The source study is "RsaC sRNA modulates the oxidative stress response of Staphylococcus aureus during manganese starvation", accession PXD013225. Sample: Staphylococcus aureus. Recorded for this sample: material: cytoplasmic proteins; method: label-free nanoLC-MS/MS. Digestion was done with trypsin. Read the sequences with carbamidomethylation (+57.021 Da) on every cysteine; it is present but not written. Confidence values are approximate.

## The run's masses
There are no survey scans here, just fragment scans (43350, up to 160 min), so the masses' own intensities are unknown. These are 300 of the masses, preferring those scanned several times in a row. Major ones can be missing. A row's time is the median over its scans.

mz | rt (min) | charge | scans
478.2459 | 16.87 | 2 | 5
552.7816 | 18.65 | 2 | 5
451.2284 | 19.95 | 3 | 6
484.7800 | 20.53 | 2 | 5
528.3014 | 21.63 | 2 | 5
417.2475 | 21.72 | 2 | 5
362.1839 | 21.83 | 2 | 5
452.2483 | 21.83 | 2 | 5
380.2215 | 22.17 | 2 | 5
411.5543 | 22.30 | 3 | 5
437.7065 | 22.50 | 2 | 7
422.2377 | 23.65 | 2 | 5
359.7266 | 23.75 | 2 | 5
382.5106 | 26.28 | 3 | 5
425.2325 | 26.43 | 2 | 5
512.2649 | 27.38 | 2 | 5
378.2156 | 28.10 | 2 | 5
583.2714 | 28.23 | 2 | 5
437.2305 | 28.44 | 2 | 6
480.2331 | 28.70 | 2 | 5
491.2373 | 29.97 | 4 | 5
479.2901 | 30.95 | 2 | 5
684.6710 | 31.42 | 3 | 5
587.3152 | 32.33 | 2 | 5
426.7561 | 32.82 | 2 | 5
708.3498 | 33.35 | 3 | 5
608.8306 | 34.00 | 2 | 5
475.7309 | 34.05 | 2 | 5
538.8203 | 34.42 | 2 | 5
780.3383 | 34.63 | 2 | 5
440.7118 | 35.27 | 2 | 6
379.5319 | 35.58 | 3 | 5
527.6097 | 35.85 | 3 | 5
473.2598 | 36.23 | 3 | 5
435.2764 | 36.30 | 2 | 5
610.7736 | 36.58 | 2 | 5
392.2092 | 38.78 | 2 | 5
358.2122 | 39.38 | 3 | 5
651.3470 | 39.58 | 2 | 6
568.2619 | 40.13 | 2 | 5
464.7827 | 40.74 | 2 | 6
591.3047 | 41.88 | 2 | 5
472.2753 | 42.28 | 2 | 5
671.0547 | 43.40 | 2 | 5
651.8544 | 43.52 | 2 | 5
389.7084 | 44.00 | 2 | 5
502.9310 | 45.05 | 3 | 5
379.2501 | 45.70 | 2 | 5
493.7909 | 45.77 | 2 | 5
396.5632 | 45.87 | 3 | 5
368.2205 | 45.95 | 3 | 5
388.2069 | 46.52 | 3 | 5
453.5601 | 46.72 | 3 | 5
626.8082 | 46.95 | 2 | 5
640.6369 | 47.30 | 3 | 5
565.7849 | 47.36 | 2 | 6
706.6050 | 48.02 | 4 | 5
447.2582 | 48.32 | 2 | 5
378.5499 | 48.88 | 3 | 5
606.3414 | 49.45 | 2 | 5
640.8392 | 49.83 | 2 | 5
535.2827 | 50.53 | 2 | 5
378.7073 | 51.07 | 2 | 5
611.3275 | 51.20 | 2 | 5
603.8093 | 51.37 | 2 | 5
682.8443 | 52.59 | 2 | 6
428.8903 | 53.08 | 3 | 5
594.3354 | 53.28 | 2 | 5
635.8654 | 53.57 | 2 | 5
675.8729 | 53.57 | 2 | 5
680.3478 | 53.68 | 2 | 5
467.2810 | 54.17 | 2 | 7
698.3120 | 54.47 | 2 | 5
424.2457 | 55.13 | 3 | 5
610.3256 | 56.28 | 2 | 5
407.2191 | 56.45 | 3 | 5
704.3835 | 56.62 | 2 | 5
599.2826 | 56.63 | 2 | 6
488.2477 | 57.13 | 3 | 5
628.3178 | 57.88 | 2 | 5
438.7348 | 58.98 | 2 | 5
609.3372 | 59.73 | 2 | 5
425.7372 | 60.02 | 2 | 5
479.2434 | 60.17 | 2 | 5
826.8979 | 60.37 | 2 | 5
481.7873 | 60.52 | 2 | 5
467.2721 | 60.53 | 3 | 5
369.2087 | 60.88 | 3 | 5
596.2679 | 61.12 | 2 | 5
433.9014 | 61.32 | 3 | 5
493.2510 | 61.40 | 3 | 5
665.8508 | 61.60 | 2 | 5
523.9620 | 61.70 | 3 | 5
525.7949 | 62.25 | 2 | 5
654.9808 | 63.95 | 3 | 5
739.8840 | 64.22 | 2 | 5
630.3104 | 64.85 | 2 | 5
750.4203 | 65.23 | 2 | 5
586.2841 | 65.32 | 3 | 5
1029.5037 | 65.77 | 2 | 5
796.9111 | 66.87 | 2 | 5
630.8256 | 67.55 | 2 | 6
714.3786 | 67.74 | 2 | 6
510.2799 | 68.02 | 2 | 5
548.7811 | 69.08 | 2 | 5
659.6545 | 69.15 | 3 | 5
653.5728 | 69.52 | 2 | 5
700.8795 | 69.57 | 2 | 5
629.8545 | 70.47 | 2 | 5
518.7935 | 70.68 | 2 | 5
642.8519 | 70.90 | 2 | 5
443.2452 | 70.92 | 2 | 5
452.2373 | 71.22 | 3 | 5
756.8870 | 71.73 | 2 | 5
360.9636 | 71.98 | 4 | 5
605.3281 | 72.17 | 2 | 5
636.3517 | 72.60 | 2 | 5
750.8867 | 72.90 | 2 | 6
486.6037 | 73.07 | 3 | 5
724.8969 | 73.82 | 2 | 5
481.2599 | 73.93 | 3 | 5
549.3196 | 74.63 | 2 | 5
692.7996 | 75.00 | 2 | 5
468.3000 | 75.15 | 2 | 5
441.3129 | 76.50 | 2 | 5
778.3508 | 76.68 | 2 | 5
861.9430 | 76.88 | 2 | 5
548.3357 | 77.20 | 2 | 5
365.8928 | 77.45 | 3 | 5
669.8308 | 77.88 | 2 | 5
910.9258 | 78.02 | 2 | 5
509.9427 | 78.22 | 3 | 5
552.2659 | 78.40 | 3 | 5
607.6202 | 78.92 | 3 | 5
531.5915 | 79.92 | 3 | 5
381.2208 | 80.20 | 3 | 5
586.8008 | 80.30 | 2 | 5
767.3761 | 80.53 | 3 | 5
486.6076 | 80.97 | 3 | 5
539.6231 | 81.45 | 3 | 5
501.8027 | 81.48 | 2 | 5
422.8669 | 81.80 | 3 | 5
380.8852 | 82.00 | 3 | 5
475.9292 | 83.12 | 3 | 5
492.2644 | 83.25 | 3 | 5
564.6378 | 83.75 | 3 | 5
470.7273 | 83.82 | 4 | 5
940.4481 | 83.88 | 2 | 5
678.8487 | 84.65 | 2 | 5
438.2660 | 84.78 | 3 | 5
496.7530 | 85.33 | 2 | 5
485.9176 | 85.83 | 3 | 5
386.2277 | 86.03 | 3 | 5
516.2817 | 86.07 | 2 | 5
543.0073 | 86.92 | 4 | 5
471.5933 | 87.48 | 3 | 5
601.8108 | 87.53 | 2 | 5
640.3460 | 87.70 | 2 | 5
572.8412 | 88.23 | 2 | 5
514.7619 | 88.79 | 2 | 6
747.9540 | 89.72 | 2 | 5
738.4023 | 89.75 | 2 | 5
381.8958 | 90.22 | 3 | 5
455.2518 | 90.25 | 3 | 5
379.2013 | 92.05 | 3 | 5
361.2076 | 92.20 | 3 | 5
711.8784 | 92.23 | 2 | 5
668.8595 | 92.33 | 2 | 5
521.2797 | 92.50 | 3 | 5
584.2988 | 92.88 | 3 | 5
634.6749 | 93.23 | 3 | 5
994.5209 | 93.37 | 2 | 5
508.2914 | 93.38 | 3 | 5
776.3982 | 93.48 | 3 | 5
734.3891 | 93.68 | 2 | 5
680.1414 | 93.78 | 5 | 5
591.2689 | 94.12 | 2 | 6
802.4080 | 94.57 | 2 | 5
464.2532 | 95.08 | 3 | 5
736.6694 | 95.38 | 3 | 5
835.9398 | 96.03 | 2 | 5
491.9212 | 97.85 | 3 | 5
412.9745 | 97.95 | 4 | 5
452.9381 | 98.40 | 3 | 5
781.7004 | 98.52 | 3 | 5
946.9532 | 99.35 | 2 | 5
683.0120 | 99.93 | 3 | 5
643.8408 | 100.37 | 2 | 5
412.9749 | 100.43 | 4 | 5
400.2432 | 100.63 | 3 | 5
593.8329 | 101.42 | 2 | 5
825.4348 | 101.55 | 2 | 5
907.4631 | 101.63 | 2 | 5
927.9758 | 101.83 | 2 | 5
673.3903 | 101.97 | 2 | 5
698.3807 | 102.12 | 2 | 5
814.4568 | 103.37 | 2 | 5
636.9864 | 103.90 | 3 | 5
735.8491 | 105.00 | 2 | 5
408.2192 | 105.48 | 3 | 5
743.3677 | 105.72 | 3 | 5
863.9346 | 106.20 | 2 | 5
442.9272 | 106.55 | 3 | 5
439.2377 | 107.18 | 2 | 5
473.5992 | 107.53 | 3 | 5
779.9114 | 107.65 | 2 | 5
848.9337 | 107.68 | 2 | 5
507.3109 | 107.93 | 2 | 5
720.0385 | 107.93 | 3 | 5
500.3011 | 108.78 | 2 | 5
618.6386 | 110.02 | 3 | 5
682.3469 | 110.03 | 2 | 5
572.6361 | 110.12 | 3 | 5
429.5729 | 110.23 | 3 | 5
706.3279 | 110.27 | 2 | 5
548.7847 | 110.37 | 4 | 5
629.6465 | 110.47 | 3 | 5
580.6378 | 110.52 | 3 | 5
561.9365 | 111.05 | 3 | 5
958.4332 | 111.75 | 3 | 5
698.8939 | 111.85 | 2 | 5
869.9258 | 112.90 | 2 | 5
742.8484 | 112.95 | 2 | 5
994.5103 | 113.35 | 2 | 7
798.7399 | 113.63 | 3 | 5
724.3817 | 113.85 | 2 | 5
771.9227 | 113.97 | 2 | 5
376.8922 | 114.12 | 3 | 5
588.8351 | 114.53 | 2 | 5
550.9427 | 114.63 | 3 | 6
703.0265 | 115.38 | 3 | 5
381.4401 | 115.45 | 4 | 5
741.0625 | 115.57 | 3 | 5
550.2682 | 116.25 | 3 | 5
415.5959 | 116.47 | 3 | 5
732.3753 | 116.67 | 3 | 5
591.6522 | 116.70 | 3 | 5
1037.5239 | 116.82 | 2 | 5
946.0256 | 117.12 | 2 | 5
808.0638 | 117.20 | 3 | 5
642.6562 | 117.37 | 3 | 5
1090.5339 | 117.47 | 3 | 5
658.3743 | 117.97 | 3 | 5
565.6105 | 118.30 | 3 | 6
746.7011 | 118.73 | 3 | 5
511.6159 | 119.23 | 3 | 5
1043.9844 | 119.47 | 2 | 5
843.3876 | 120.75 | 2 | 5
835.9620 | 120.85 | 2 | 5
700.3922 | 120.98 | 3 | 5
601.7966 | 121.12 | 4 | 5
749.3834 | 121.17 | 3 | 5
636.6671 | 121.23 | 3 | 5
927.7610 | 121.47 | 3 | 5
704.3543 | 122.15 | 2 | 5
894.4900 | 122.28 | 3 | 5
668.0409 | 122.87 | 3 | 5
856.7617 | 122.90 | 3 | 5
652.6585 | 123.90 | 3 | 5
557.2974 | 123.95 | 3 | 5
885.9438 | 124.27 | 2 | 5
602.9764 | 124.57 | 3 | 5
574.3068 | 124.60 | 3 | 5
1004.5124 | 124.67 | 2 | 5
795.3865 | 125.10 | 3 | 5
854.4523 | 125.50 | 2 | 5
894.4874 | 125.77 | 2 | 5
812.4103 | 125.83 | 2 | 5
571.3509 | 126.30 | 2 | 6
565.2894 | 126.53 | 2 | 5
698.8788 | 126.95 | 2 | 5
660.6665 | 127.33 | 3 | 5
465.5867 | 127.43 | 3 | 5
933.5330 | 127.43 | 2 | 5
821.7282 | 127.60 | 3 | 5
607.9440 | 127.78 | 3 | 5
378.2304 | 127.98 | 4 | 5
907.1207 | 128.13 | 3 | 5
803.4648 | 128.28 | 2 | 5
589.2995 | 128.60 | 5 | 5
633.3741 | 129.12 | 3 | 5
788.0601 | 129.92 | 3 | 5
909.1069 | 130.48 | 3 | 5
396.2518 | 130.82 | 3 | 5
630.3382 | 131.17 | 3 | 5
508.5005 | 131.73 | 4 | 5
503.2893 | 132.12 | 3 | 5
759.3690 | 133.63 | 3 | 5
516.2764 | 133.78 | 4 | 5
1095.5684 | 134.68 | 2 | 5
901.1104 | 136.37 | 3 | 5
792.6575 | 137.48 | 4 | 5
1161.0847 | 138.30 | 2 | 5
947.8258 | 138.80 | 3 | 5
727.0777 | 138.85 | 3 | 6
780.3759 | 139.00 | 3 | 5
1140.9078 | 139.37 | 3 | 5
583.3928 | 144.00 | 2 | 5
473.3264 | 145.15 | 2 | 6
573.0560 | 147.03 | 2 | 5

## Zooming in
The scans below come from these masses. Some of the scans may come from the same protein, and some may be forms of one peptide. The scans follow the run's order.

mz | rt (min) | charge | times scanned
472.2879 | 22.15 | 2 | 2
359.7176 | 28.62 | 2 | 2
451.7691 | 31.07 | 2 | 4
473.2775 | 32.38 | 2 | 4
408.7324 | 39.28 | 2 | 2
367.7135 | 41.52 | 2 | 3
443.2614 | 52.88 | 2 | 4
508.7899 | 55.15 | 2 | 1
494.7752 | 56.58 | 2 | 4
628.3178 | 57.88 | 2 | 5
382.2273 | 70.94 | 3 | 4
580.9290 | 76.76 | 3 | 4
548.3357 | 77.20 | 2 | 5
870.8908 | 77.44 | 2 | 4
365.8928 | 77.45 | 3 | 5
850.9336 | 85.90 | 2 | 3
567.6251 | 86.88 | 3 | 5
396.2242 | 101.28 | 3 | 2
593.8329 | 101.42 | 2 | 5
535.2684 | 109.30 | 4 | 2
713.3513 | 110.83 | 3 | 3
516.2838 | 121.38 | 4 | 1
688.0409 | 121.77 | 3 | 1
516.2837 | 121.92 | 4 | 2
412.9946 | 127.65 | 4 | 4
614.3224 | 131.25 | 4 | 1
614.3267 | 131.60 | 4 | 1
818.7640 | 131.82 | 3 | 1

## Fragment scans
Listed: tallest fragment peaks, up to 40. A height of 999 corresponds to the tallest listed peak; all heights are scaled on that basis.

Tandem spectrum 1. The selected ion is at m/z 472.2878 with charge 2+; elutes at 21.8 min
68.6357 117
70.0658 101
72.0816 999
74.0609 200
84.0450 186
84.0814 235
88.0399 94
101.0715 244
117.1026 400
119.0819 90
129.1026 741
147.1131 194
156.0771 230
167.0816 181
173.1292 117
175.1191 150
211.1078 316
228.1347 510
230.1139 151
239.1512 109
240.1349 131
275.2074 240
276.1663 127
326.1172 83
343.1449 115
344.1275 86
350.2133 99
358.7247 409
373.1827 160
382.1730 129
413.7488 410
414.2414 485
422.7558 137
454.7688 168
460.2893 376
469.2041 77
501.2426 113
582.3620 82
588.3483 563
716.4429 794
Best candidate: VQKQAITR
How sure: confident, 99%
Protein: Small ribosomal subunit protein uS3 (rpsC, P66552)
Peak labels: imm. V = 72.0816; imm. T = 74.0609; imm. Q-NH3 = 84.0450; imm. K-NH3 = 84.0814; imm. Q = 101.0715; y1 = 175.1191; b2-NH3 = 211.1078; b2 = 228.1347; y2 = 276.1663; y6-NH3++ = 350.2133; y6++ = 358.7247; y7-H2O++ = 413.7488; y7-NH3++ = 414.2414; y7++ = 422.7558; y4 = 460.2893; y5 = 588.3483; y6 = 716.4429

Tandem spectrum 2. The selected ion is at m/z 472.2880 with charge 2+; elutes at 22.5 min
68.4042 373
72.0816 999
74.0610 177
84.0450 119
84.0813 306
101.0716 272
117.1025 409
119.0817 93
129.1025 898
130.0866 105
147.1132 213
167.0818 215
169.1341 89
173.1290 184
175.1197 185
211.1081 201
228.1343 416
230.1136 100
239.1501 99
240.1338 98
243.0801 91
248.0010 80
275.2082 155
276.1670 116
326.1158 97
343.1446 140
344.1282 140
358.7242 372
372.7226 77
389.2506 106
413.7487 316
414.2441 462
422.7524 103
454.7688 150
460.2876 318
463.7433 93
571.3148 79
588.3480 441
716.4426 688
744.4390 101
Same precursor as scan 1. Recurring here: scan 1's b2, y1, y2, y4, y5, y6, y6++ and y7++.
Best candidate: VQKQAITR
How sure: confident, 99%
Protein: Small ribosomal subunit protein uS3 (rpsC, P66552)
Peak labels: imm. V = 72.0816; imm. T = 74.0610; imm. Q-NH3 = 84.0450; imm. K-NH3 = 84.0813; imm. Q = 101.0716; y1 = 175.1197; b2-NH3 = 211.1081; b2 = 228.1343; y2 = 276.1670; y6++ = 358.7242; y3 = 389.2506; y7-H2O++ = 413.7487; y7-NH3++ = 414.2441; y7++ = 422.7524; y4 = 460.2876; y5-NH3 = 571.3148; y5 = 588.3480; y6 = 716.4426

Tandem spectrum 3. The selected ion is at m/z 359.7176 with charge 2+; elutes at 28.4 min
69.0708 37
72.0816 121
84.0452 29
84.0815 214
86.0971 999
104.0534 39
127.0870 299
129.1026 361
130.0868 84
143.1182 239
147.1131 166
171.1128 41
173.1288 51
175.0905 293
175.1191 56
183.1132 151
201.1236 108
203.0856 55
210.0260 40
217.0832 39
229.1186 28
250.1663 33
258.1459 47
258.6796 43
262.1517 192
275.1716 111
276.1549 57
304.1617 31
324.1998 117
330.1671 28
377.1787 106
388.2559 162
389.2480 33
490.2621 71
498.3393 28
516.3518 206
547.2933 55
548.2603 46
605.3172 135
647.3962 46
Best candidate: AMKLGAK
How sure: confident, 99%
Protein: Small ribosomal subunit protein uS3 (rpsC, P66552)
Peak labels: imm. K-NH3 = 84.0815; imm. L/I = 86.0971; imm. M = 104.0534; y1-H2O = 129.1026; y1-NH3 = 130.0868; int LG-CO = 143.1182; y1 = 147.1131; int LG = 171.1128; a2 = 175.0905; y2-NH3 = 201.1236; b2 = 203.0856; y5-NH3++ = 250.1663; y3-NH3 = 258.1459; y5++ = 258.6796; y3 = 275.1716; y6++ = 324.1998; y4 = 388.2559; y5 = 516.3518; y6 = 647.3962

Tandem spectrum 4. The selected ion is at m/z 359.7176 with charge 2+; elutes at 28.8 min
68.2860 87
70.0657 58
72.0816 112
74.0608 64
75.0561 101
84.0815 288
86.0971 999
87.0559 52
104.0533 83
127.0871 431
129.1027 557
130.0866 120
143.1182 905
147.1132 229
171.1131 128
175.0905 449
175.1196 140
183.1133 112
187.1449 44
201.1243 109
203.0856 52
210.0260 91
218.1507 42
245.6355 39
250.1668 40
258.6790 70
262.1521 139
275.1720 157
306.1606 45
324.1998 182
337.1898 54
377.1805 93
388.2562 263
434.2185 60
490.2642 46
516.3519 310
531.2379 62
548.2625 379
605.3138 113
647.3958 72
The same precursor as scan 3 and at about the same time. Recurring here: that scan's b2, y1, y3, y4, y5, y5++, y6 and y6++.
Best candidate: AMKLGAK
How sure: confident, 99%
Protein: Small ribosomal subunit protein uS3 (rpsC, P66552)
Peak labels: imm. K-NH3 = 84.0815; imm. L/I = 86.0971; imm. M = 104.0533; y1-H2O = 129.1027; y1-NH3 = 130.0866; int LG-CO = 143.1182; y1 = 147.1132; int LG = 171.1131; a2 = 175.0905; y2-NH3 = 201.1243; b2 = 203.0856; y2 = 218.1507; y5-NH3++ = 250.1668; y5++ = 258.6790; y3 = 275.1720; y6++ = 324.1998; y4 = 388.2562; y5 = 516.3519; y6 = 647.3958

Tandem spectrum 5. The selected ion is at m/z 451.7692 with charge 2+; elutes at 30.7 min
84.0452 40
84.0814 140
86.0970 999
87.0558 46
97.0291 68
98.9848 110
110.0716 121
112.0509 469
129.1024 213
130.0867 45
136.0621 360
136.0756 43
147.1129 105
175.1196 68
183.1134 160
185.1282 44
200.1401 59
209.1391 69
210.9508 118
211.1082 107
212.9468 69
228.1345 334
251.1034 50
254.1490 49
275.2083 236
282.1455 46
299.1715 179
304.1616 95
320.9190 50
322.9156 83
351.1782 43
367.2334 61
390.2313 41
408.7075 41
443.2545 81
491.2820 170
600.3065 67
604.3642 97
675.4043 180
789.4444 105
Best candidate: LNALTDKK
How sure: confident, 99%
Protein: Small ribosomal subunit protein uS3 (rpsC, P66552)
Peak labels: imm. K-NH3 = 84.0814; imm. L/I = 86.0970; imm. N = 87.0558; y1-H2O = 129.1024; y1-NH3 = 130.0867; y1 = 147.1129; int AL = 185.1282; a2 = 200.1401; b2-NH3 = 211.1082; b2 = 228.1345; y2 = 275.2083; b3-NH3 = 282.1455; b3 = 299.1715; y3 = 390.2313; precursor-NH3++ = 443.2545; y4 = 491.2820; y5 = 604.3642; y6 = 675.4043; y7 = 789.4444

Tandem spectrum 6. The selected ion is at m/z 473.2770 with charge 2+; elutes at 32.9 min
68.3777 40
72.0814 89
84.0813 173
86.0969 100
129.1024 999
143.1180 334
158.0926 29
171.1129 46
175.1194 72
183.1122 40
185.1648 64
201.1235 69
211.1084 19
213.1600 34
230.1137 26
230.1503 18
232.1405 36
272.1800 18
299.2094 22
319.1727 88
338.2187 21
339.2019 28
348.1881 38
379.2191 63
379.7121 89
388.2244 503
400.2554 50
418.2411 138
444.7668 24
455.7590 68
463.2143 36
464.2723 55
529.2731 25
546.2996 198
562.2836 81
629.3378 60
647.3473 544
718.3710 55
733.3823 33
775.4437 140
Best candidate: GIKTQVSGR
How sure: confident, 99%
Protein: Small ribosomal subunit protein uS3 (rpsC, P66552)
Peak labels: imm. V = 72.0814; imm. K-NH3 = 84.0813; imm. L/I = 86.0969; a2 = 143.1180; y1-NH3 = 158.0926; b2 = 171.1129; y1 = 175.1194; int TQ = 230.1137; int KT = 230.1503; y2 = 232.1405; b3 = 299.2094; y3 = 319.1727; y7-H2O++ = 379.2191; y7-NH3++ = 379.7121; y7++ = 388.2244; b4 = 400.2554; y4 = 418.2411; y8++ = 444.7668; precursor-H2O++ = 464.2723; y5-NH3 = 529.2731; y5 = 546.2996; y6-H2O = 629.3378; y6 = 647.3473; y7 = 775.4437

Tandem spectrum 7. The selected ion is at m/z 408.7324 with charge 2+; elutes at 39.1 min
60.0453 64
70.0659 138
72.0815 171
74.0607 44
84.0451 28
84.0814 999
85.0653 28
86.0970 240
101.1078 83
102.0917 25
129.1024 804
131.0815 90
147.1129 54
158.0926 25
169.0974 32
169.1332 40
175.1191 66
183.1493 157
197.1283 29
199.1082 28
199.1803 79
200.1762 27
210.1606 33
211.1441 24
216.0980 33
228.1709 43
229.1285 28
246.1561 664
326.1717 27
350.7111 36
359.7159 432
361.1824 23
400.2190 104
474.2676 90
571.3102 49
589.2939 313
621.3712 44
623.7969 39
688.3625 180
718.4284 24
Best candidate: KVDLDAR
How sure: confident, 99%
Protein: Small ribosomal subunit protein uS3 (rpsC, P66552)
Peak labels: imm. V = 72.0815; imm. K-NH3 = 84.0814; imm. L/I = 86.0970; a1 = 101.1078; y1-NH3 = 158.0926; y1 = 175.1191; a2 = 200.1762; b2-H2O = 210.1606; b2-NH3 = 211.1441; b2 = 228.1709; y2-NH3 = 229.1285; y2 = 246.1561; b3-NH3 = 326.1717; y3 = 361.1824; precursor-NH3++ = 400.2190; y4 = 474.2676; b5 = 571.3102; y5 = 589.2939; y6 = 688.3625

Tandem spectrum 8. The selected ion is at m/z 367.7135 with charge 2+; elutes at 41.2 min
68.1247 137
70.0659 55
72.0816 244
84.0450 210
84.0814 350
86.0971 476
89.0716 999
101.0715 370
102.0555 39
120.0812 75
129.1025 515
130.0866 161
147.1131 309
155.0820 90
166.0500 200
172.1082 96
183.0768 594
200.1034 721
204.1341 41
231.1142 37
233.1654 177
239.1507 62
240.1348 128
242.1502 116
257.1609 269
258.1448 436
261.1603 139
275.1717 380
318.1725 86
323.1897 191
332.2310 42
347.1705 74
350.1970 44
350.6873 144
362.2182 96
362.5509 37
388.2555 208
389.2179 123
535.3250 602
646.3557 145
Compared with scan 3, this peptide measures about 15.99 Da heavier. The peaks in common include that scan's y1, y3 and y4.
Best candidate: AM(+15.99)KLGAK
How sure: probable, 85%
Protein: Small ribosomal subunit protein uS3 (rpsC, P66552)
Peak labels: imm. K-NH3 = 84.0814; imm. L/I = 86.0971; y1-H2O = 129.1025; y1-NH3 = 130.0866; y1 = 147.1131; b2-CH4SO = 155.0820; int LGA = 242.1502; y3-H2O = 257.1609; y3-NH3 = 258.1448; y3 = 275.1717; b3 = 347.1705; y4 = 388.2555; y6-NH3 = 646.3557

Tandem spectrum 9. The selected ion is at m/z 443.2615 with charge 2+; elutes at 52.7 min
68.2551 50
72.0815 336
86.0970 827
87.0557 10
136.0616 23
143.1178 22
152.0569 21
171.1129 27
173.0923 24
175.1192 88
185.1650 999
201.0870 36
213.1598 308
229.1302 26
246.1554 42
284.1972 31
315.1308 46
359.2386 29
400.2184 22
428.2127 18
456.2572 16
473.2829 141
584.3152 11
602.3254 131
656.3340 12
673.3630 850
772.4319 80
Best candidate: LVAENIAR
How sure: confident, 99%
Protein: Small ribosomal subunit protein uS3 (rpsC, P66552)
Peak labels: imm. V = 72.0815; imm. L/I = 86.0970; imm. N = 87.0557; int VA-CO = 143.1178; int VA = 171.1129; int AE-CO = 173.0923; y1 = 175.1192; a2 = 185.1650; int AE = 201.0870; b2 = 213.1598; y2-NH3 = 229.1302; y2 = 246.1554; b3 = 284.1972; int AEN = 315.1308; y3 = 359.2386; int AENI = 428.2127; y4-NH3 = 456.2572; y4 = 473.2829; y5-H2O = 584.3152; y5 = 602.3254; y6-NH3 = 656.3340; y6 = 673.3630; y7 = 772.4319

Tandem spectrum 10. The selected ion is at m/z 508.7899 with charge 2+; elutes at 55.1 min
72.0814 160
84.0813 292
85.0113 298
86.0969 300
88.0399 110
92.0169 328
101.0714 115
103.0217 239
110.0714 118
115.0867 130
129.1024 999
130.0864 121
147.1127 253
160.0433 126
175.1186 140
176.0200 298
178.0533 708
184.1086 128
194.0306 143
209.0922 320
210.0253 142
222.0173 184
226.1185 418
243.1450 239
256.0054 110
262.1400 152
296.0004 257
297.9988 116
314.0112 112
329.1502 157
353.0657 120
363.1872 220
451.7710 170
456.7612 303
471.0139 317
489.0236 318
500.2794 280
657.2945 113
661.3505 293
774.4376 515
Best candidate: NKLNALTDK
How sure: confident, 99%
Protein: Small ribosomal subunit protein uS3 (rpsC, P66552)
Peak labels: imm. K-NH3 = 84.0813; imm. L/I = 86.0969; imm. D = 88.0399; y1-H2O = 129.1024; y1-NH3 = 130.0864; y1 = 147.1127; b2-NH3 = 226.1185; b2 = 243.1450; y2 = 262.1400; y3 = 363.1872; y8++ = 451.7710; precursor-NH3++ = 500.2794; y6 = 661.3505; y7 = 774.4376

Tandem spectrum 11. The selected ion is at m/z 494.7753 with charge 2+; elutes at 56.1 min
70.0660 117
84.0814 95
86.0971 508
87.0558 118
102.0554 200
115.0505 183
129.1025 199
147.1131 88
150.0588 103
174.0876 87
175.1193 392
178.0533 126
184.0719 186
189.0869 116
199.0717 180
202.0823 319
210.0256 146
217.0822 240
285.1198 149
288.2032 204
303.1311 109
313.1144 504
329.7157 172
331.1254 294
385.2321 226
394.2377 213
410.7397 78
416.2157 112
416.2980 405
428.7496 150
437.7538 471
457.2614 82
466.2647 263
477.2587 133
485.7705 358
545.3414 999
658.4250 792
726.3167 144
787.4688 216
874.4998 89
Best candidate: GGSEIEKLR
How sure: confident, 99%
Protein: Small ribosomal subunit protein uS3 (rpsC, P66552)
Peak labels: imm. K-NH3 = 84.0814; imm. L/I = 86.0971; a2 = 87.0558; imm. E = 102.0554; b2 = 115.0505; a3 = 174.0876; y1 = 175.1193; b3-H2O = 184.0719; int SE-CO = 189.0869; int SE-H2O = 199.0717; b3 = 202.0823; int SE = 217.0822; y2 = 288.2032; a4 = 303.1311; b4-H2O = 313.1144; y5++ = 329.7157; b4 = 331.1254; y6-H2O++ = 385.2321; y6++ = 394.2377; y3 = 416.2980; y7-H2O++ = 428.7496; y7++ = 437.7538; y8-H2O++ = 457.2614; y8++ = 466.2647; precursor-H2O++ = 485.7705; y4 = 545.3414; y5 = 658.4250; y6 = 787.4688; y7 = 874.4998

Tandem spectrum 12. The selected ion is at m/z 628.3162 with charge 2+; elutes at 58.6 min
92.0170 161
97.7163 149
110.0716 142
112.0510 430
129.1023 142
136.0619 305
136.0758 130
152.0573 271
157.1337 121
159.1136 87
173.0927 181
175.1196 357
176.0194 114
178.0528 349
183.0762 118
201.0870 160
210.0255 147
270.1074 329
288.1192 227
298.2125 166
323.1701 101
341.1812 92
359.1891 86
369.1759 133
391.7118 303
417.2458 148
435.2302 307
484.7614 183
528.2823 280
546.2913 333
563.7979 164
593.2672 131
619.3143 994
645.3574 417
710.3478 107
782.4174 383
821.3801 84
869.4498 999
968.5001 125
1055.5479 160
Best candidate: EASVSHVEIER
How sure: confident, 99%
Protein: Small ribosomal subunit protein uS3 (rpsC, P66552)
Peak labels: imm. H = 110.0716; a2 = 173.0927; y1 = 175.1196; b2-H2O = 183.0762; b2 = 201.0870; b3-H2O = 270.1074; b3 = 288.1192; b4-H2O = 369.1759; y6++ = 391.7118; y3 = 417.2458; y7++ = 435.2302; y8++ = 484.7614; y9++ = 528.2823; y4 = 546.2913; y10++ = 563.7979; b6-H2O = 593.2672; precursor-H2O++ = 619.3143; y5 = 645.3574; b7 = 710.3478; y6 = 782.4174; b8-H2O = 821.3801; y7 = 869.4498; y9 = 1055.5479

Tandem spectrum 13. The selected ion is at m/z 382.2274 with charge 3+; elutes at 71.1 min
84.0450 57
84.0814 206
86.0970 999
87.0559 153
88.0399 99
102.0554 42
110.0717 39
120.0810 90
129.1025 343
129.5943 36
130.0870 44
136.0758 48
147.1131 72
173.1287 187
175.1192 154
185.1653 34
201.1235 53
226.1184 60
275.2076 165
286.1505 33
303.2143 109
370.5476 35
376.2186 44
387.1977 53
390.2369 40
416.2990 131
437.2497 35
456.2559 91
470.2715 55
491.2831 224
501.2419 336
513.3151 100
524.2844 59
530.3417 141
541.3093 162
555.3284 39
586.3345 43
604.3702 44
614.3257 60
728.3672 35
Against scan 10, this peptide measures about 128.10 Da heavier. The peaks in common include scan 10's y1. Moved by the same mass: scan 10's y2 to 390.2369 (y3 here), y3 to 491.2831 (y4 here).
Best candidate: NKLNALTDKK
How sure: confident, 99%
Protein: Small ribosomal subunit protein uS3 (rpsC, P66552)
Peak labels: imm. K-NH3 = 84.0814; imm. L/I = 86.0970; a1 = 87.0559; imm. D = 88.0399; y1-H2O = 129.1025; y2-NH3++ = 129.5943; y1-NH3 = 130.0870; y1 = 147.1131; b2-NH3 = 226.1184; y2 = 275.2076; precursor-H2O+++ = 376.2186; y3 = 390.2369; b4 = 470.2715; y4 = 491.2831; a5 = 513.3151; b5-NH3 = 524.2844; b5 = 541.3093; y5 = 604.3702
Further peaks fit a co-eluting peptide: RETNLNIKR (3+, m/z 381.89): y1 = 175.1192; b2 = 286.1505; y2 = 303.2143; b3 = 387.1977; y3 = 416.2990; b4 = 501.2419; y4 = 530.3417; b5 = 614.3257; b6 = 728.3672

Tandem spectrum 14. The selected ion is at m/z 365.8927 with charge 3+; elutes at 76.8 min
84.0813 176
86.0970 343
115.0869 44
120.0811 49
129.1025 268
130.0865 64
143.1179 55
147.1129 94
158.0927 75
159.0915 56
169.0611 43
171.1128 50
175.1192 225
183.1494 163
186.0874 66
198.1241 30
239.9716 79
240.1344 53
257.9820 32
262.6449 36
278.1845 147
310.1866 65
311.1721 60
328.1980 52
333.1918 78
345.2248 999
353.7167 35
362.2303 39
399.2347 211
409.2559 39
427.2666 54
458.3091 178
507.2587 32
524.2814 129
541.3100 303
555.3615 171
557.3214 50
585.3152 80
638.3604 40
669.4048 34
Best candidate: GQKINPIGLR
How sure: confident, 99%
Protein: Small ribosomal subunit protein uS3 (rpsC, P66552)
Peak labels: imm. K-NH3 = 84.0813; imm. L/I = 86.0970; int IG-CO = 143.1179; a2 = 158.0927; b2-NH3 = 169.0611; int IG = 171.1128; y1 = 175.1192; b2 = 186.0874; b5-NH3++ = 262.6449; y5++ = 278.1845; b6-NH3++ = 311.1721; y3-NH3 = 328.1980; y3 = 345.2248; b4-H2O = 409.2559; b4 = 427.2666; y4 = 458.3091; b5-NH3 = 524.2814; b5 = 541.3100; y5 = 555.3615; b6 = 638.3604; y6 = 669.4048

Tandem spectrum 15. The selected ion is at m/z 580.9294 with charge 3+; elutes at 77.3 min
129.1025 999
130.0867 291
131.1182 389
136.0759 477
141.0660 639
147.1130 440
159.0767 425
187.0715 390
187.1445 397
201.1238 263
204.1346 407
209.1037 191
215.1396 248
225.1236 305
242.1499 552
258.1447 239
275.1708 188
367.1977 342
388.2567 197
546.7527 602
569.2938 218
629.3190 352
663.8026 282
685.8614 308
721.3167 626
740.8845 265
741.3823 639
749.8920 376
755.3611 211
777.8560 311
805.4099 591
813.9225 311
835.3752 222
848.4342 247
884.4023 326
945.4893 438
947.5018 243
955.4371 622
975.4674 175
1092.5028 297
Best candidate: ADIDYAHAEADTTYGK
How sure: confident, 99%
Protein: Small ribosomal subunit protein uS3 (rpsC, P66552)
Peak labels: y1-H2O = 129.1025; y1-NH3 = 130.0867; imm. Y = 136.0759; y1 = 147.1130; a2 = 159.0767; b2 = 187.0715; y2 = 204.1346; int AH = 209.1037; y3 = 367.1977; y10++ = 546.7527; y5 = 569.2938; y12++ = 663.8026; y13++ = 721.3167; y7 = 755.3611; y14++ = 777.8560; y15++ = 835.3752; y8 = 884.4023; y9 = 955.4371; y10 = 1092.5028

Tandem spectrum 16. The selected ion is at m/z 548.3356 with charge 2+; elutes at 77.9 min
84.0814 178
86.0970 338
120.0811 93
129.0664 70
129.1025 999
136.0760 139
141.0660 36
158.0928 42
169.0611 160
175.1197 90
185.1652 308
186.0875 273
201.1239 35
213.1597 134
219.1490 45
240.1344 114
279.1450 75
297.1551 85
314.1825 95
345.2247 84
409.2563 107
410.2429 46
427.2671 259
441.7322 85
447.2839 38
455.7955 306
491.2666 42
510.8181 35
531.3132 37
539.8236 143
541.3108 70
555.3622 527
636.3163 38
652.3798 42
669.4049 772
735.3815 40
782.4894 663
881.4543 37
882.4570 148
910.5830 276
The same neutral mass as scan 14, in a different charge state. The peaks in common include that scan's b2, b4, b5, y1, y3, y5 and y6.
Best candidate: GQKINPIGLR
How sure: confident, 99%
Protein: Small ribosomal subunit protein uS3 (rpsC, P66552)
Peak labels: imm. K-NH3 = 84.0814; imm. L/I = 86.0970; a2 = 158.0928; b2-NH3 = 169.0611; y1 = 175.1197; b2 = 186.0875; b3-NH3 = 297.1551; b3 = 314.1825; y3 = 345.2247; b4-H2O = 409.2563; b4-NH3 = 410.2429; b4 = 427.2671; y8-NH3++ = 447.2839; y8++ = 455.7955; precursor-NH3++ = 539.8236; b5 = 541.3108; y5 = 555.3622; y6-NH3 = 652.3798; y6 = 669.4049; y7 = 782.4894; y8 = 910.5830

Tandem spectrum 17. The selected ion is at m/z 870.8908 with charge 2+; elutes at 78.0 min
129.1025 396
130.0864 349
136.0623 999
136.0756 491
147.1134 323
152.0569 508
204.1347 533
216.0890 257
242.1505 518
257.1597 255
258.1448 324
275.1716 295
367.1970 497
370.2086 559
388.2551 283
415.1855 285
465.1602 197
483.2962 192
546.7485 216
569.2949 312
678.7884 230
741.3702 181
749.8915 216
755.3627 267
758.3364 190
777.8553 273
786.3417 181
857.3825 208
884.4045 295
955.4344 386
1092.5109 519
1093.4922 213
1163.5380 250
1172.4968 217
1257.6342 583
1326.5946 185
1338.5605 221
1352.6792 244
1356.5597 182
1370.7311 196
The same neutral mass as scan 15, at another charge. The peaks in common include that scan's y3, y5, y7, y8, y9, y10, y10++ and y14++.
Best candidate: ADIDYAHAEADTTYGK
How sure: confident, 99%
Protein: Small ribosomal subunit protein uS3 (rpsC, P66552)
Peak labels: y1-H2O = 129.1025; y1-NH3 = 130.0864; imm. Y = 136.0756; y1 = 147.1134; y2 = 204.1347; y3 = 367.1970; b4 = 415.1855; y10++ = 546.7485; y5 = 569.2949; b13-H2O++ = 678.7884; y7 = 755.3627; y14++ = 777.8553; b7 = 786.3417; b8 = 857.3825; y8 = 884.4045; y9 = 955.4344; y10 = 1092.5109; y11 = 1163.5380; b11 = 1172.4968; y12 = 1326.5946; b13-H2O = 1356.5597

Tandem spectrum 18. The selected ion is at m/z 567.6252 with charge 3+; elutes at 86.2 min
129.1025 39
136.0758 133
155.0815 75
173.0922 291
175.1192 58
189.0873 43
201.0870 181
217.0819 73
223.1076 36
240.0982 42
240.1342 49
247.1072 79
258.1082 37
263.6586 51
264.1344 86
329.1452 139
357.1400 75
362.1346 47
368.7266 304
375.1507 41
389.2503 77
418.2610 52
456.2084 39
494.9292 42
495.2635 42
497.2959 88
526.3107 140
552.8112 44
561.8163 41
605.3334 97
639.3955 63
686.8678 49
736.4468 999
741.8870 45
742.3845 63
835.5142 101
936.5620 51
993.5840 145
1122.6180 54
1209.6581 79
Best candidate: AEQYSEGTVPLHTLR
How sure: confident, 99%
Protein: Small ribosomal subunit protein uS3 (rpsC, P66552)
Peak labels: imm. Y = 136.0758; a2 = 173.0922; y1 = 175.1192; int SE-CO = 189.0873; b2 = 201.0870; int SE = 217.0819; int EQ-H2O = 240.0982; int EQ = 258.1082; y4++ = 263.6586; b3 = 329.1452; y6++ = 368.7266; int SEGT = 375.1507; y3 = 389.2503; y7++ = 418.2610; y9++ = 497.2959; y4 = 526.3107; y10-H2O++ = 552.8112; y10++ = 561.8163; y11++ = 605.3334; y5 = 639.3955; y12++ = 686.8678; y6 = 736.4468; y13-H2O++ = 741.8870; y13-NH3++ = 742.3845; y7 = 835.5142; y8 = 936.5620; y9 = 993.5840; y10 = 1122.6180; y11 = 1209.6581

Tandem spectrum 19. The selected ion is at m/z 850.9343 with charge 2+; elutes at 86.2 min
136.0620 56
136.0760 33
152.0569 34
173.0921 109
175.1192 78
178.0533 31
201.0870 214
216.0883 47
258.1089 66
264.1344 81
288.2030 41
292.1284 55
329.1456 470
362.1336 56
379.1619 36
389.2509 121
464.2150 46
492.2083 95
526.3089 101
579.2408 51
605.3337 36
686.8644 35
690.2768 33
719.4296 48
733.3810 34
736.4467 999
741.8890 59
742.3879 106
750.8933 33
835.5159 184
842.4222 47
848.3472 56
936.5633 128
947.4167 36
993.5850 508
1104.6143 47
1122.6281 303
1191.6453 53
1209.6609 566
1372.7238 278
The same neutral mass as scan 18, in a different charge state and at about the same time. Shared peaks include that scan's y6, y7, y8, y9, y10, y11, y11++ and y12++.
Best candidate: AEQYSEGTVPLHTLR
How sure: confident, 99%
Protein: Small ribosomal subunit protein uS3 (rpsC, P66552)
Peak labels: imm. Y = 136.0760; a2 = 173.0921; y1 = 175.1192; b2 = 201.0870; int EQ = 258.1089; int QY-CO = 264.1344; y2 = 288.2030; int QY = 292.1284; b3 = 329.1456; int QYS = 379.1619; y3 = 389.2509; a4 = 464.2150; b4 = 492.2083; y4 = 526.3089; b5 = 579.2408; y11++ = 605.3337; y12++ = 686.8644; b6-H2O = 690.2768; y6 = 736.4467; y13-H2O++ = 741.8890; y13-NH3++ = 742.3879; y13++ = 750.8933; y7 = 835.5159; precursor-NH3++ = 842.4222; b8-H2O = 848.3472; y8 = 936.5633; b9-H2O = 947.4167; y9 = 993.5850; y10-H2O = 1104.6143; y10 = 1122.6281; y11-H2O = 1191.6453; y11 = 1209.6609; y12 = 1372.7238

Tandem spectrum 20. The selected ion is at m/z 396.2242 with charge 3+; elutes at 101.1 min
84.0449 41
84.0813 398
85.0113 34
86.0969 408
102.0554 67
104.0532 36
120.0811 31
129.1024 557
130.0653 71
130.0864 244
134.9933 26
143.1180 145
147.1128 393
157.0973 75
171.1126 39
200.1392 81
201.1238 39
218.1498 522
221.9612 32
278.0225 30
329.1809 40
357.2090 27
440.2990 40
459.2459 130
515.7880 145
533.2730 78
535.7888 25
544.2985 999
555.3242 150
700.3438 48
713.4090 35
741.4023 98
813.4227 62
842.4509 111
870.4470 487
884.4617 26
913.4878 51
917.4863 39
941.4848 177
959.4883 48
Best candidate: VGIIRDWEAK
How sure: confident, 99%
Protein: Small ribosomal subunit protein uS3 (rpsC, P66552)
Peak labels: imm. E-H2O = 84.0449; imm. K-NH3 = 84.0813; imm. L/I = 86.0969; imm. E = 102.0554; a2 = 129.1024; y1-NH3 = 130.0864; int GI-CO = 143.1180; y1 = 147.1128; b2 = 157.0973; int GI = 171.1126; y2-H2O = 200.1392; y2-NH3 = 201.1238; y2 = 218.1498; y3-H2O = 329.1809; int GIIR = 440.2990; y7++ = 459.2459; y8++ = 515.7880; y4 = 533.2730; y9-NH3++ = 535.7888; y9++ = 544.2985; y7 = 917.4863

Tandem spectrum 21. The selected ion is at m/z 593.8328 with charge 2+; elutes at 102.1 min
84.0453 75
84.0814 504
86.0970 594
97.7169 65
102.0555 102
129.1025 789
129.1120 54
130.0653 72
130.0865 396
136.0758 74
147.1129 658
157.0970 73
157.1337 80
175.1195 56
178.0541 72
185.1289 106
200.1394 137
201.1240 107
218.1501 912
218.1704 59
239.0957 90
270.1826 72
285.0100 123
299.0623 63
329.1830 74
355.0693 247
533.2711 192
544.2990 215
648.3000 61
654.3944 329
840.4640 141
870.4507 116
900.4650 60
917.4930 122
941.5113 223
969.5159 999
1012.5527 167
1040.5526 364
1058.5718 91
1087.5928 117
The same neutral mass as scan 20, in a different charge state. Recurring here: scan 20's b2, y1, y2, y4, y7 and y9++.
Best candidate: VGIIRDWEAK
How sure: confident, 99%
Protein: Small ribosomal subunit protein uS3 (rpsC, P66552)
Peak labels: imm. E-H2O = 84.0453; imm. K-NH3 = 84.0814; imm. L/I = 86.0970; imm. E = 102.0555; a2 = 129.1025; imm. R = 129.1120; y1-NH3 = 130.0865; y1 = 147.1129; b2 = 157.0970; y2-H2O = 200.1394; y2-NH3 = 201.1240; y2 = 218.1501; b3 = 270.1826; y3-H2O = 329.1830; y4 = 533.2711; y9++ = 544.2990; y5 = 648.3000; b6 = 654.3944; y7-NH3 = 900.4650; y7 = 917.4930; b8 = 969.5159; y8-H2O = 1012.5527; b9 = 1040.5526; y9 = 1087.5928

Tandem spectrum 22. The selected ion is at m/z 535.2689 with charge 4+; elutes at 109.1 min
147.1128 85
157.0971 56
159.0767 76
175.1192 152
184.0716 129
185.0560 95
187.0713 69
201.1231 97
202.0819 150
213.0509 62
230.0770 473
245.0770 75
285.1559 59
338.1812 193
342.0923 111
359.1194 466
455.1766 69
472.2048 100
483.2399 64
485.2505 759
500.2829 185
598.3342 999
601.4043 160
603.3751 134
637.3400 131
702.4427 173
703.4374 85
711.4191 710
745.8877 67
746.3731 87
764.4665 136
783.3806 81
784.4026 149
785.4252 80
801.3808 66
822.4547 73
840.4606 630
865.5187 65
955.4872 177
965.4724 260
Against scan 17, the neutral mass is about 397.28 Da heavier. Recurring here: that scan's y1. Shifted by that mass: scan 17's y2 to 601.4043 (y6 here), y3 to 764.4665 (y7 here).
Best candidate: ADIDYAHAEADTTYGKLGVK
How sure: probable, 90%
Protein: Small ribosomal subunit protein uS3 (rpsC, P66552)
Peak labels: y1 = 147.1128; a2 = 159.0767; b2 = 187.0713; y6 = 601.4043; y7 = 764.4665; y8 = 865.5187

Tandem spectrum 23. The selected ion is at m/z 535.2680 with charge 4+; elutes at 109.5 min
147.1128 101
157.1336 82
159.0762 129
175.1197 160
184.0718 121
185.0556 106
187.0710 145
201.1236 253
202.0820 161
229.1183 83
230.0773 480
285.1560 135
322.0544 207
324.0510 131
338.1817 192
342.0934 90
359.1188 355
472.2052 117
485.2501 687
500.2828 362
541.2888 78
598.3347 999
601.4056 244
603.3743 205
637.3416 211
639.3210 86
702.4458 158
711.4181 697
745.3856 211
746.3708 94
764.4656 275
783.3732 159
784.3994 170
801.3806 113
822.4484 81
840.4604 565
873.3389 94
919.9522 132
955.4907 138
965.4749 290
Same precursor as scan 22 and at about the same time. Shared peaks include that scan's b2, y1, y6 and y7.
Best candidate: ADIDYAHAEADTTYGKLGVK
How sure: probable, 90%
Protein: Small ribosomal subunit protein uS3 (rpsC, P66552)
Peak labels: y1 = 147.1128; a2 = 159.0762; b2 = 187.0710; y6 = 601.4056; y14++ = 745.3856; y7 = 764.4656; y17++ = 919.9522

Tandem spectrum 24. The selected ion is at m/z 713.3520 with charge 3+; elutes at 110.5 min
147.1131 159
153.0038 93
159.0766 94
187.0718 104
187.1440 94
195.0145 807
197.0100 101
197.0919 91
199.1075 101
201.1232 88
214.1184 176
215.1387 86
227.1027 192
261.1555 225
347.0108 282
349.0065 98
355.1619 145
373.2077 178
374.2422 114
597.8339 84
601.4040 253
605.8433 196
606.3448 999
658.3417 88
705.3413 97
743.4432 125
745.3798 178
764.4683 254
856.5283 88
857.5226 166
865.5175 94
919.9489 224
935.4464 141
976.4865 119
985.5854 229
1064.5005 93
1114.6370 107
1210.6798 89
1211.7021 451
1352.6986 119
The same neutral mass as scan 23, in a different charge state. The peaks in common include that scan's b2, y1, y6, y7, y14++ and y17++.
Best candidate: ADIDYAHAEADTTYGKLGVK
How sure: probable, 90%
Protein: Small ribosomal subunit protein uS3 (rpsC, P66552)
Peak labels: y1 = 147.1131; a2 = 159.0766; b2 = 187.0718; y6 = 601.4040; y14++ = 745.3798; y7 = 764.4683; y8 = 865.5175; y17++ = 919.9489; y18++ = 976.4865; y13 = 1352.6986

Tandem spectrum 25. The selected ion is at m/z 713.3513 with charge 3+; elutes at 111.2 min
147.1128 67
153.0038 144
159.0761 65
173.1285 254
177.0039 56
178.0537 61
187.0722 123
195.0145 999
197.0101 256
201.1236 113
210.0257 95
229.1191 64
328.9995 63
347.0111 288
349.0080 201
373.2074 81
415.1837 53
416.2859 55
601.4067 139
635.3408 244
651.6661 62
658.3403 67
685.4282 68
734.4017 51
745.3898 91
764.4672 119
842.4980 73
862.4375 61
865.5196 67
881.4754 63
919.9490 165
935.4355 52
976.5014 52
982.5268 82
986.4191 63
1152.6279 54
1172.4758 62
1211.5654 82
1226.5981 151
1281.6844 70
The same precursor as scan 24. Shared peaks include that scan's b2, y1, y6, y7, y8, y14++, y17++ and y18++.
Best candidate: ADIDYAHAEADTTYGKLGVK
How sure: confident, 99%
Protein: Small ribosomal subunit protein uS3 (rpsC, P66552)
Peak labels: y1 = 147.1128; a2 = 159.0761; b2 = 187.0722; b4 = 415.1837; y4 = 416.2859; y6 = 601.4067; y14++ = 745.3898; y7 = 764.4672; y16++ = 862.4375; y8 = 865.5196; y17++ = 919.9490; y18++ = 976.5014; b9 = 986.4191; y11 = 1152.6279; b11 = 1172.4758; y12 = 1281.6844

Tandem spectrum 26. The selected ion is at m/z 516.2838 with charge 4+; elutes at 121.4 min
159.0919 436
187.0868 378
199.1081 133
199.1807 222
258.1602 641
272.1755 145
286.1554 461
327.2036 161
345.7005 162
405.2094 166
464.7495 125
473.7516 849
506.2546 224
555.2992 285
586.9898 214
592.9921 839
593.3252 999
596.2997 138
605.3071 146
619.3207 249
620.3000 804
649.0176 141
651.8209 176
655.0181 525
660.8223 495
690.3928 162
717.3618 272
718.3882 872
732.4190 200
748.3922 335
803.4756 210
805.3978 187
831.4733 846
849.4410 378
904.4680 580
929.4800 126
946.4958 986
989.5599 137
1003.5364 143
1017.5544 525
Best candidate: VWIYRGEVLPTKNTSGGGK
How sure: confident, 99%
Protein: Small ribosomal subunit protein uS3 (rpsC, P66552)
Peak labels: imm. W = 159.0919; int PT = 199.1081; a2 = 258.1602; b2 = 286.1554; int PTK = 327.2036; y5 = 405.2094; y10-H2O++ = 464.7495; y10++ = 473.7516; y6 = 506.2546; y16+++ = 555.2992; y17+++ = 592.9921; y17+++ iso1 = 593.3252; y7 = 620.3000; y18+++ = 655.0181; y8 = 748.3922; y9 = 849.4410; b7 = 904.4680; y10 = 946.4958; b8 = 1003.5364

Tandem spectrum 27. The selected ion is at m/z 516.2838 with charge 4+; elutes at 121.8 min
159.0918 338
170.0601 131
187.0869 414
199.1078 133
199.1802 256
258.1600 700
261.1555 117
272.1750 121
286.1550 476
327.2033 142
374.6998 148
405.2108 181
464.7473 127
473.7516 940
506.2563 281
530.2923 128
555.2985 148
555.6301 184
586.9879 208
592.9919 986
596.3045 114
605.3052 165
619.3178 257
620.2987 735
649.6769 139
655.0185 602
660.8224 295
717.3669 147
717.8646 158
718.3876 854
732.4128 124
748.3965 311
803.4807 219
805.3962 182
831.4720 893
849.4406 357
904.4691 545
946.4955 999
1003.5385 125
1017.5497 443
Same precursor as scan 26 and at about the same time. The peaks in common include that scan's y7, y8, y9, y10, y10++, y16+++, y17+++ and y18+++.
Best candidate: VWIYRGEVLPTKNTSGGGK
How sure: confident, 99%
Protein: Small ribosomal subunit protein uS3 (rpsC, P66552)
Peak labels: imm. W = 159.0918; int PT = 199.1078; a2 = 258.1600; y3 = 261.1555; b2 = 286.1550; int PTK = 327.2033; y8++ = 374.6998; y5 = 405.2108; y10-H2O++ = 464.7473; y10++ = 473.7516; y6 = 506.2563; y11++ = 530.2923; y16+++ = 555.2985; y16+++ iso1 = 555.6301; y17+++ = 592.9919; y7 = 620.2987; y18+++ = 655.0185; y8 = 748.3965; y9 = 849.4406; b7 = 904.4691; y10 = 946.4955; b8 = 1003.5385

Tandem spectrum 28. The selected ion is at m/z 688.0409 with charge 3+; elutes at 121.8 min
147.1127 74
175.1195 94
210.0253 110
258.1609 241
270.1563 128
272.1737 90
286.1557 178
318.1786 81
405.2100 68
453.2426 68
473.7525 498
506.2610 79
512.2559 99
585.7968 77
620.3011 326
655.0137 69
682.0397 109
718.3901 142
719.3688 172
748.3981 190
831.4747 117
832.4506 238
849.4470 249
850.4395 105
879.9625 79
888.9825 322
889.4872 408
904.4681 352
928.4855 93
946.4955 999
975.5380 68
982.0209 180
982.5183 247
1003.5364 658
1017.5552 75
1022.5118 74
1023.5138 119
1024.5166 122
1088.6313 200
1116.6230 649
Same neutral mass as scan 26, in a different charge state and at about the same time. Shared peaks include scan 26's b8, y5, y6, y7, y8, y9, y10 and y10++.
Best candidate: VWIYRGEVLPTKNTSGGGK
How sure: confident, 99%
Protein: Small ribosomal subunit protein uS3 (rpsC, P66552)
Peak labels: y1 = 147.1127; a2 = 258.1609; b2 = 286.1557; y4 = 318.1786; y5 = 405.2100; y10++ = 473.7525; y6 = 506.2610; y7 = 620.3011; precursor-H2O+++ = 682.0397; y8 = 748.3981; y16++ = 832.4506; y9 = 849.4470; y17++ = 888.9825; y17++ iso1 = 889.4872; b7 = 904.4681; y10-H2O = 928.4855; y10 = 946.4955; a8 = 975.5380; y18++ = 982.0209; y18++ iso1 = 982.5183; b8 = 1003.5364; a9 = 1088.6313; b9 = 1116.6230

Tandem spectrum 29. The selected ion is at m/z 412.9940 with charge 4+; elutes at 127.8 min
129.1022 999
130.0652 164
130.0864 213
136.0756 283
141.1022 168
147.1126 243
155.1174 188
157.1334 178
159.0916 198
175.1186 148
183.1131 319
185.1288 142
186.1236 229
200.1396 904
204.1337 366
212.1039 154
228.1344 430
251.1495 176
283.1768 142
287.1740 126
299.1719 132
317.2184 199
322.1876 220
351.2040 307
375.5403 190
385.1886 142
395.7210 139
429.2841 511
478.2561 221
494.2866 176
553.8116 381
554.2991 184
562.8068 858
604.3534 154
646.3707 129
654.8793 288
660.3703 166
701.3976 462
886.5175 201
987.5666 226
Best candidate: INIAIHTGKPGMVIGK
How sure: confident, 99%
Protein: Small ribosomal subunit protein uS3 (rpsC, P66552)
Peak labels: y1-H2O = 129.1022; y1-NH3 = 130.0864; y1 = 147.1126; int IA-CO = 157.1334; int IA = 185.1288; y2-H2O = 186.1236; a2 = 200.1396; y2 = 204.1337; b2 = 228.1344; int IH = 251.1495; int GKP = 283.1768; int TGK = 287.1740; int NIA = 299.1719; y3 = 317.2184; int AIH = 322.1876; y7++ = 351.2040; int PGMV = 385.1886; y10++ = 494.2866; y11-H2O++ = 553.8116; y11-NH3++ = 554.2991; y6 = 604.3534; y13++ = 654.8793; y7 = 701.3976; y9 = 886.5175; y10 = 987.5666

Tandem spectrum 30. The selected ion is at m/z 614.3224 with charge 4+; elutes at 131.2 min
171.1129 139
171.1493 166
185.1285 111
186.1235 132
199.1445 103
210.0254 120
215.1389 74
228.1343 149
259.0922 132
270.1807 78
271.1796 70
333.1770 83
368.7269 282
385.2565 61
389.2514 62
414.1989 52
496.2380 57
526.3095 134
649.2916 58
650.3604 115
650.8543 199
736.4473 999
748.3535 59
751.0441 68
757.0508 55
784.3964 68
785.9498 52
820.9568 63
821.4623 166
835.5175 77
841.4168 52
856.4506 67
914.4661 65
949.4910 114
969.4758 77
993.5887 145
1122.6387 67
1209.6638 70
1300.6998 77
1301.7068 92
Against scan 19, this peptide measures about 753.41 Da heavier. The peaks in common include that scan's y3, y4, y6, y7, y9 and y11.
Best candidate: LGGADIARAEQYSEGTVPLHTLR
How sure: probable, 90%
Protein: Small ribosomal subunit protein uS3 (rpsC, P66552)
Peak labels: b2 = 171.1129; int IA = 185.1285; y3-H2O++ = 186.1235; int TL = 215.1389; b3 = 228.1343; y2-NH3 = 271.1796; y6++ = 368.7269; y3 = 389.2514; b5 = 414.1989; y4 = 526.3095; y6 = 736.4473; y7 = 835.5175; y9 = 993.5887; y11 = 1209.6638

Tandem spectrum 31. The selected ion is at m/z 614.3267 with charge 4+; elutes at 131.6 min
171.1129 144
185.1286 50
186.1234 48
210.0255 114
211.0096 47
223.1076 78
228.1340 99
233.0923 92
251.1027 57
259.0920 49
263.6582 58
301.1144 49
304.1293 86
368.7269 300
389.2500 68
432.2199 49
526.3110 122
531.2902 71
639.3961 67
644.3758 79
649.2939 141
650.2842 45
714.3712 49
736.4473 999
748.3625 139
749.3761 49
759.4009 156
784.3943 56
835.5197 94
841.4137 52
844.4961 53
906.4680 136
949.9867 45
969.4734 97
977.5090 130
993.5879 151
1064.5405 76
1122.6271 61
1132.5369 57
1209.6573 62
Same precursor as scan 30 and at about the same time. Shared peaks include that scan's b3, y3, y4, y6, y6++, y7, y9 and y11.
Best candidate: LGGADIARAEQYSEGTVPLHTLR
How sure: probable, 90%
Protein: Small ribosomal subunit protein uS3 (rpsC, P66552)
Peak labels: b2 = 171.1129; int IA = 185.1286; y3-H2O++ = 186.1234; int YS-CO = 223.1076; b3 = 228.1340; int YS-H2O = 233.0923; int YS = 251.1027; y4++ = 263.6582; int GGAD = 301.1144; y6++ = 368.7269; y3 = 389.2500; y4 = 526.3110; y5 = 639.3961; y6 = 736.4473; y7 = 835.5197; y9 = 993.5879; b11-H2O = 1064.5405; y10 = 1122.6271; y11 = 1209.6573

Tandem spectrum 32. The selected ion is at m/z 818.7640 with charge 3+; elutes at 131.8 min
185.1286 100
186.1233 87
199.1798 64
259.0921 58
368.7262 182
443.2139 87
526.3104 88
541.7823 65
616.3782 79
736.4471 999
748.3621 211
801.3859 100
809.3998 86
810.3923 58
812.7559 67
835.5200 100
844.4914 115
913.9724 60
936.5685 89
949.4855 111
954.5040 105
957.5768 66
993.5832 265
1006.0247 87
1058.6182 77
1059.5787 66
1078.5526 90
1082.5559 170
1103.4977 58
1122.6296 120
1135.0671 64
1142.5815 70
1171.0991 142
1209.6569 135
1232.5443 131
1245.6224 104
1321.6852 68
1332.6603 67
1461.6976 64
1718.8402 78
The same neutral mass as scan 31, at another charge and at about the same time. Shared peaks include scan 31's y4, y6, y6++, y7, y9, y10 and y11.
Best candidate: LGGADIARAEQYSEGTVPLHTLR
How sure: confident, 99%
Protein: Small ribosomal subunit protein uS3 (rpsC, P66552)
Peak labels: int IA = 185.1286; y3-H2O++ = 186.1233; y6++ = 368.7262; y4 = 526.3104; b11++ = 541.7823; y6 = 736.4471; b16-H2O++ = 801.3859; b16++ = 810.3923; precursor-H2O+++ = 812.7559; y7 = 835.5200; y8 = 936.5685; b10 = 954.5040; y9 = 993.5832; y19++ = 1078.5526; b11 = 1082.5559; y10 = 1122.6296; y21++ = 1142.5815; y22++ = 1171.0991; y11 = 1209.6569; b12 = 1245.6224; b13 = 1332.6603; b14 = 1461.6976; b17 = 1718.8402

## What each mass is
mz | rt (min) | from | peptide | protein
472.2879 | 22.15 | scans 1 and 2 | VQKQAITR | rpsC
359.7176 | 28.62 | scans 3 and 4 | AMKLGAK | rpsC
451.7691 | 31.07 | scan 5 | LNALTDKK | rpsC
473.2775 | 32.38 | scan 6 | GIKTQVSGR | rpsC
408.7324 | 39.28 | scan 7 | KVDLDAR | rpsC
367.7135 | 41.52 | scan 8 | AM(+15.99)KLGAK | rpsC
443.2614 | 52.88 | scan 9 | LVAENIAR | rpsC
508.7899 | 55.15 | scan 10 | NKLNALTDK | rpsC
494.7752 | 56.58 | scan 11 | GGSEIEKLR | rpsC
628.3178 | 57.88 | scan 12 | EASVSHVEIER | rpsC
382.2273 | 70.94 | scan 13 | NKLNALTDKK | rpsC
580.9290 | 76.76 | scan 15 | ADIDYAHAEADTTYGK | rpsC
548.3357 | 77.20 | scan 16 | GQKINPIGLR | rpsC
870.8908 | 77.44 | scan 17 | ADIDYAHAEADTTYGK | rpsC
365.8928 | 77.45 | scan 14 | GQKINPIGLR | rpsC
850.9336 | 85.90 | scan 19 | AEQYSEGTVPLHTLR | rpsC
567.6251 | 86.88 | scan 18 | AEQYSEGTVPLHTLR | rpsC
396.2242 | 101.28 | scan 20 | VGIIRDWEAK | rpsC
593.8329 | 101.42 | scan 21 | VGIIRDWEAK | rpsC
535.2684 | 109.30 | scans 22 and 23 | ADIDYAHAEADTTYGKLGVK | rpsC
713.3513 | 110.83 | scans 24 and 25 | ADIDYAHAEADTTYGKLGVK | rpsC
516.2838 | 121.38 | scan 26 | VWIYRGEVLPTKNTSGGGK | rpsC
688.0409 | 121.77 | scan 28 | VWIYRGEVLPTKNTSGGGK | rpsC
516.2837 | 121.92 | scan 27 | VWIYRGEVLPTKNTSGGGK | rpsC
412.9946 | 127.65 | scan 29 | INIAIHTGKPGMVIGK | rpsC
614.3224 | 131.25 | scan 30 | LGGADIARAEQYSEGTVPLHTLR | rpsC
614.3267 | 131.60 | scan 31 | LGGADIARAEQYSEGTVPLHTLR | rpsC
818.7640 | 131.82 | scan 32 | LGGADIARAEQYSEGTVPLHTLR | rpsC

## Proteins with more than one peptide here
- Scans 1, 2, 3, 4, 5, 6, 7, 8, 9, 10, 11, 12, 13, 14, 15, 16, 17, 18, 19, 20, 21, 22, 23, 24, 25, 26, 27, 28, 29, 30, 31 and 32: 18 peptides of Small ribosomal subunit protein uS3 (rpsC, P66552). These scans cover residues 2-21, 48-58, 63-97, 107-121 and 132-217 of its 217 residues.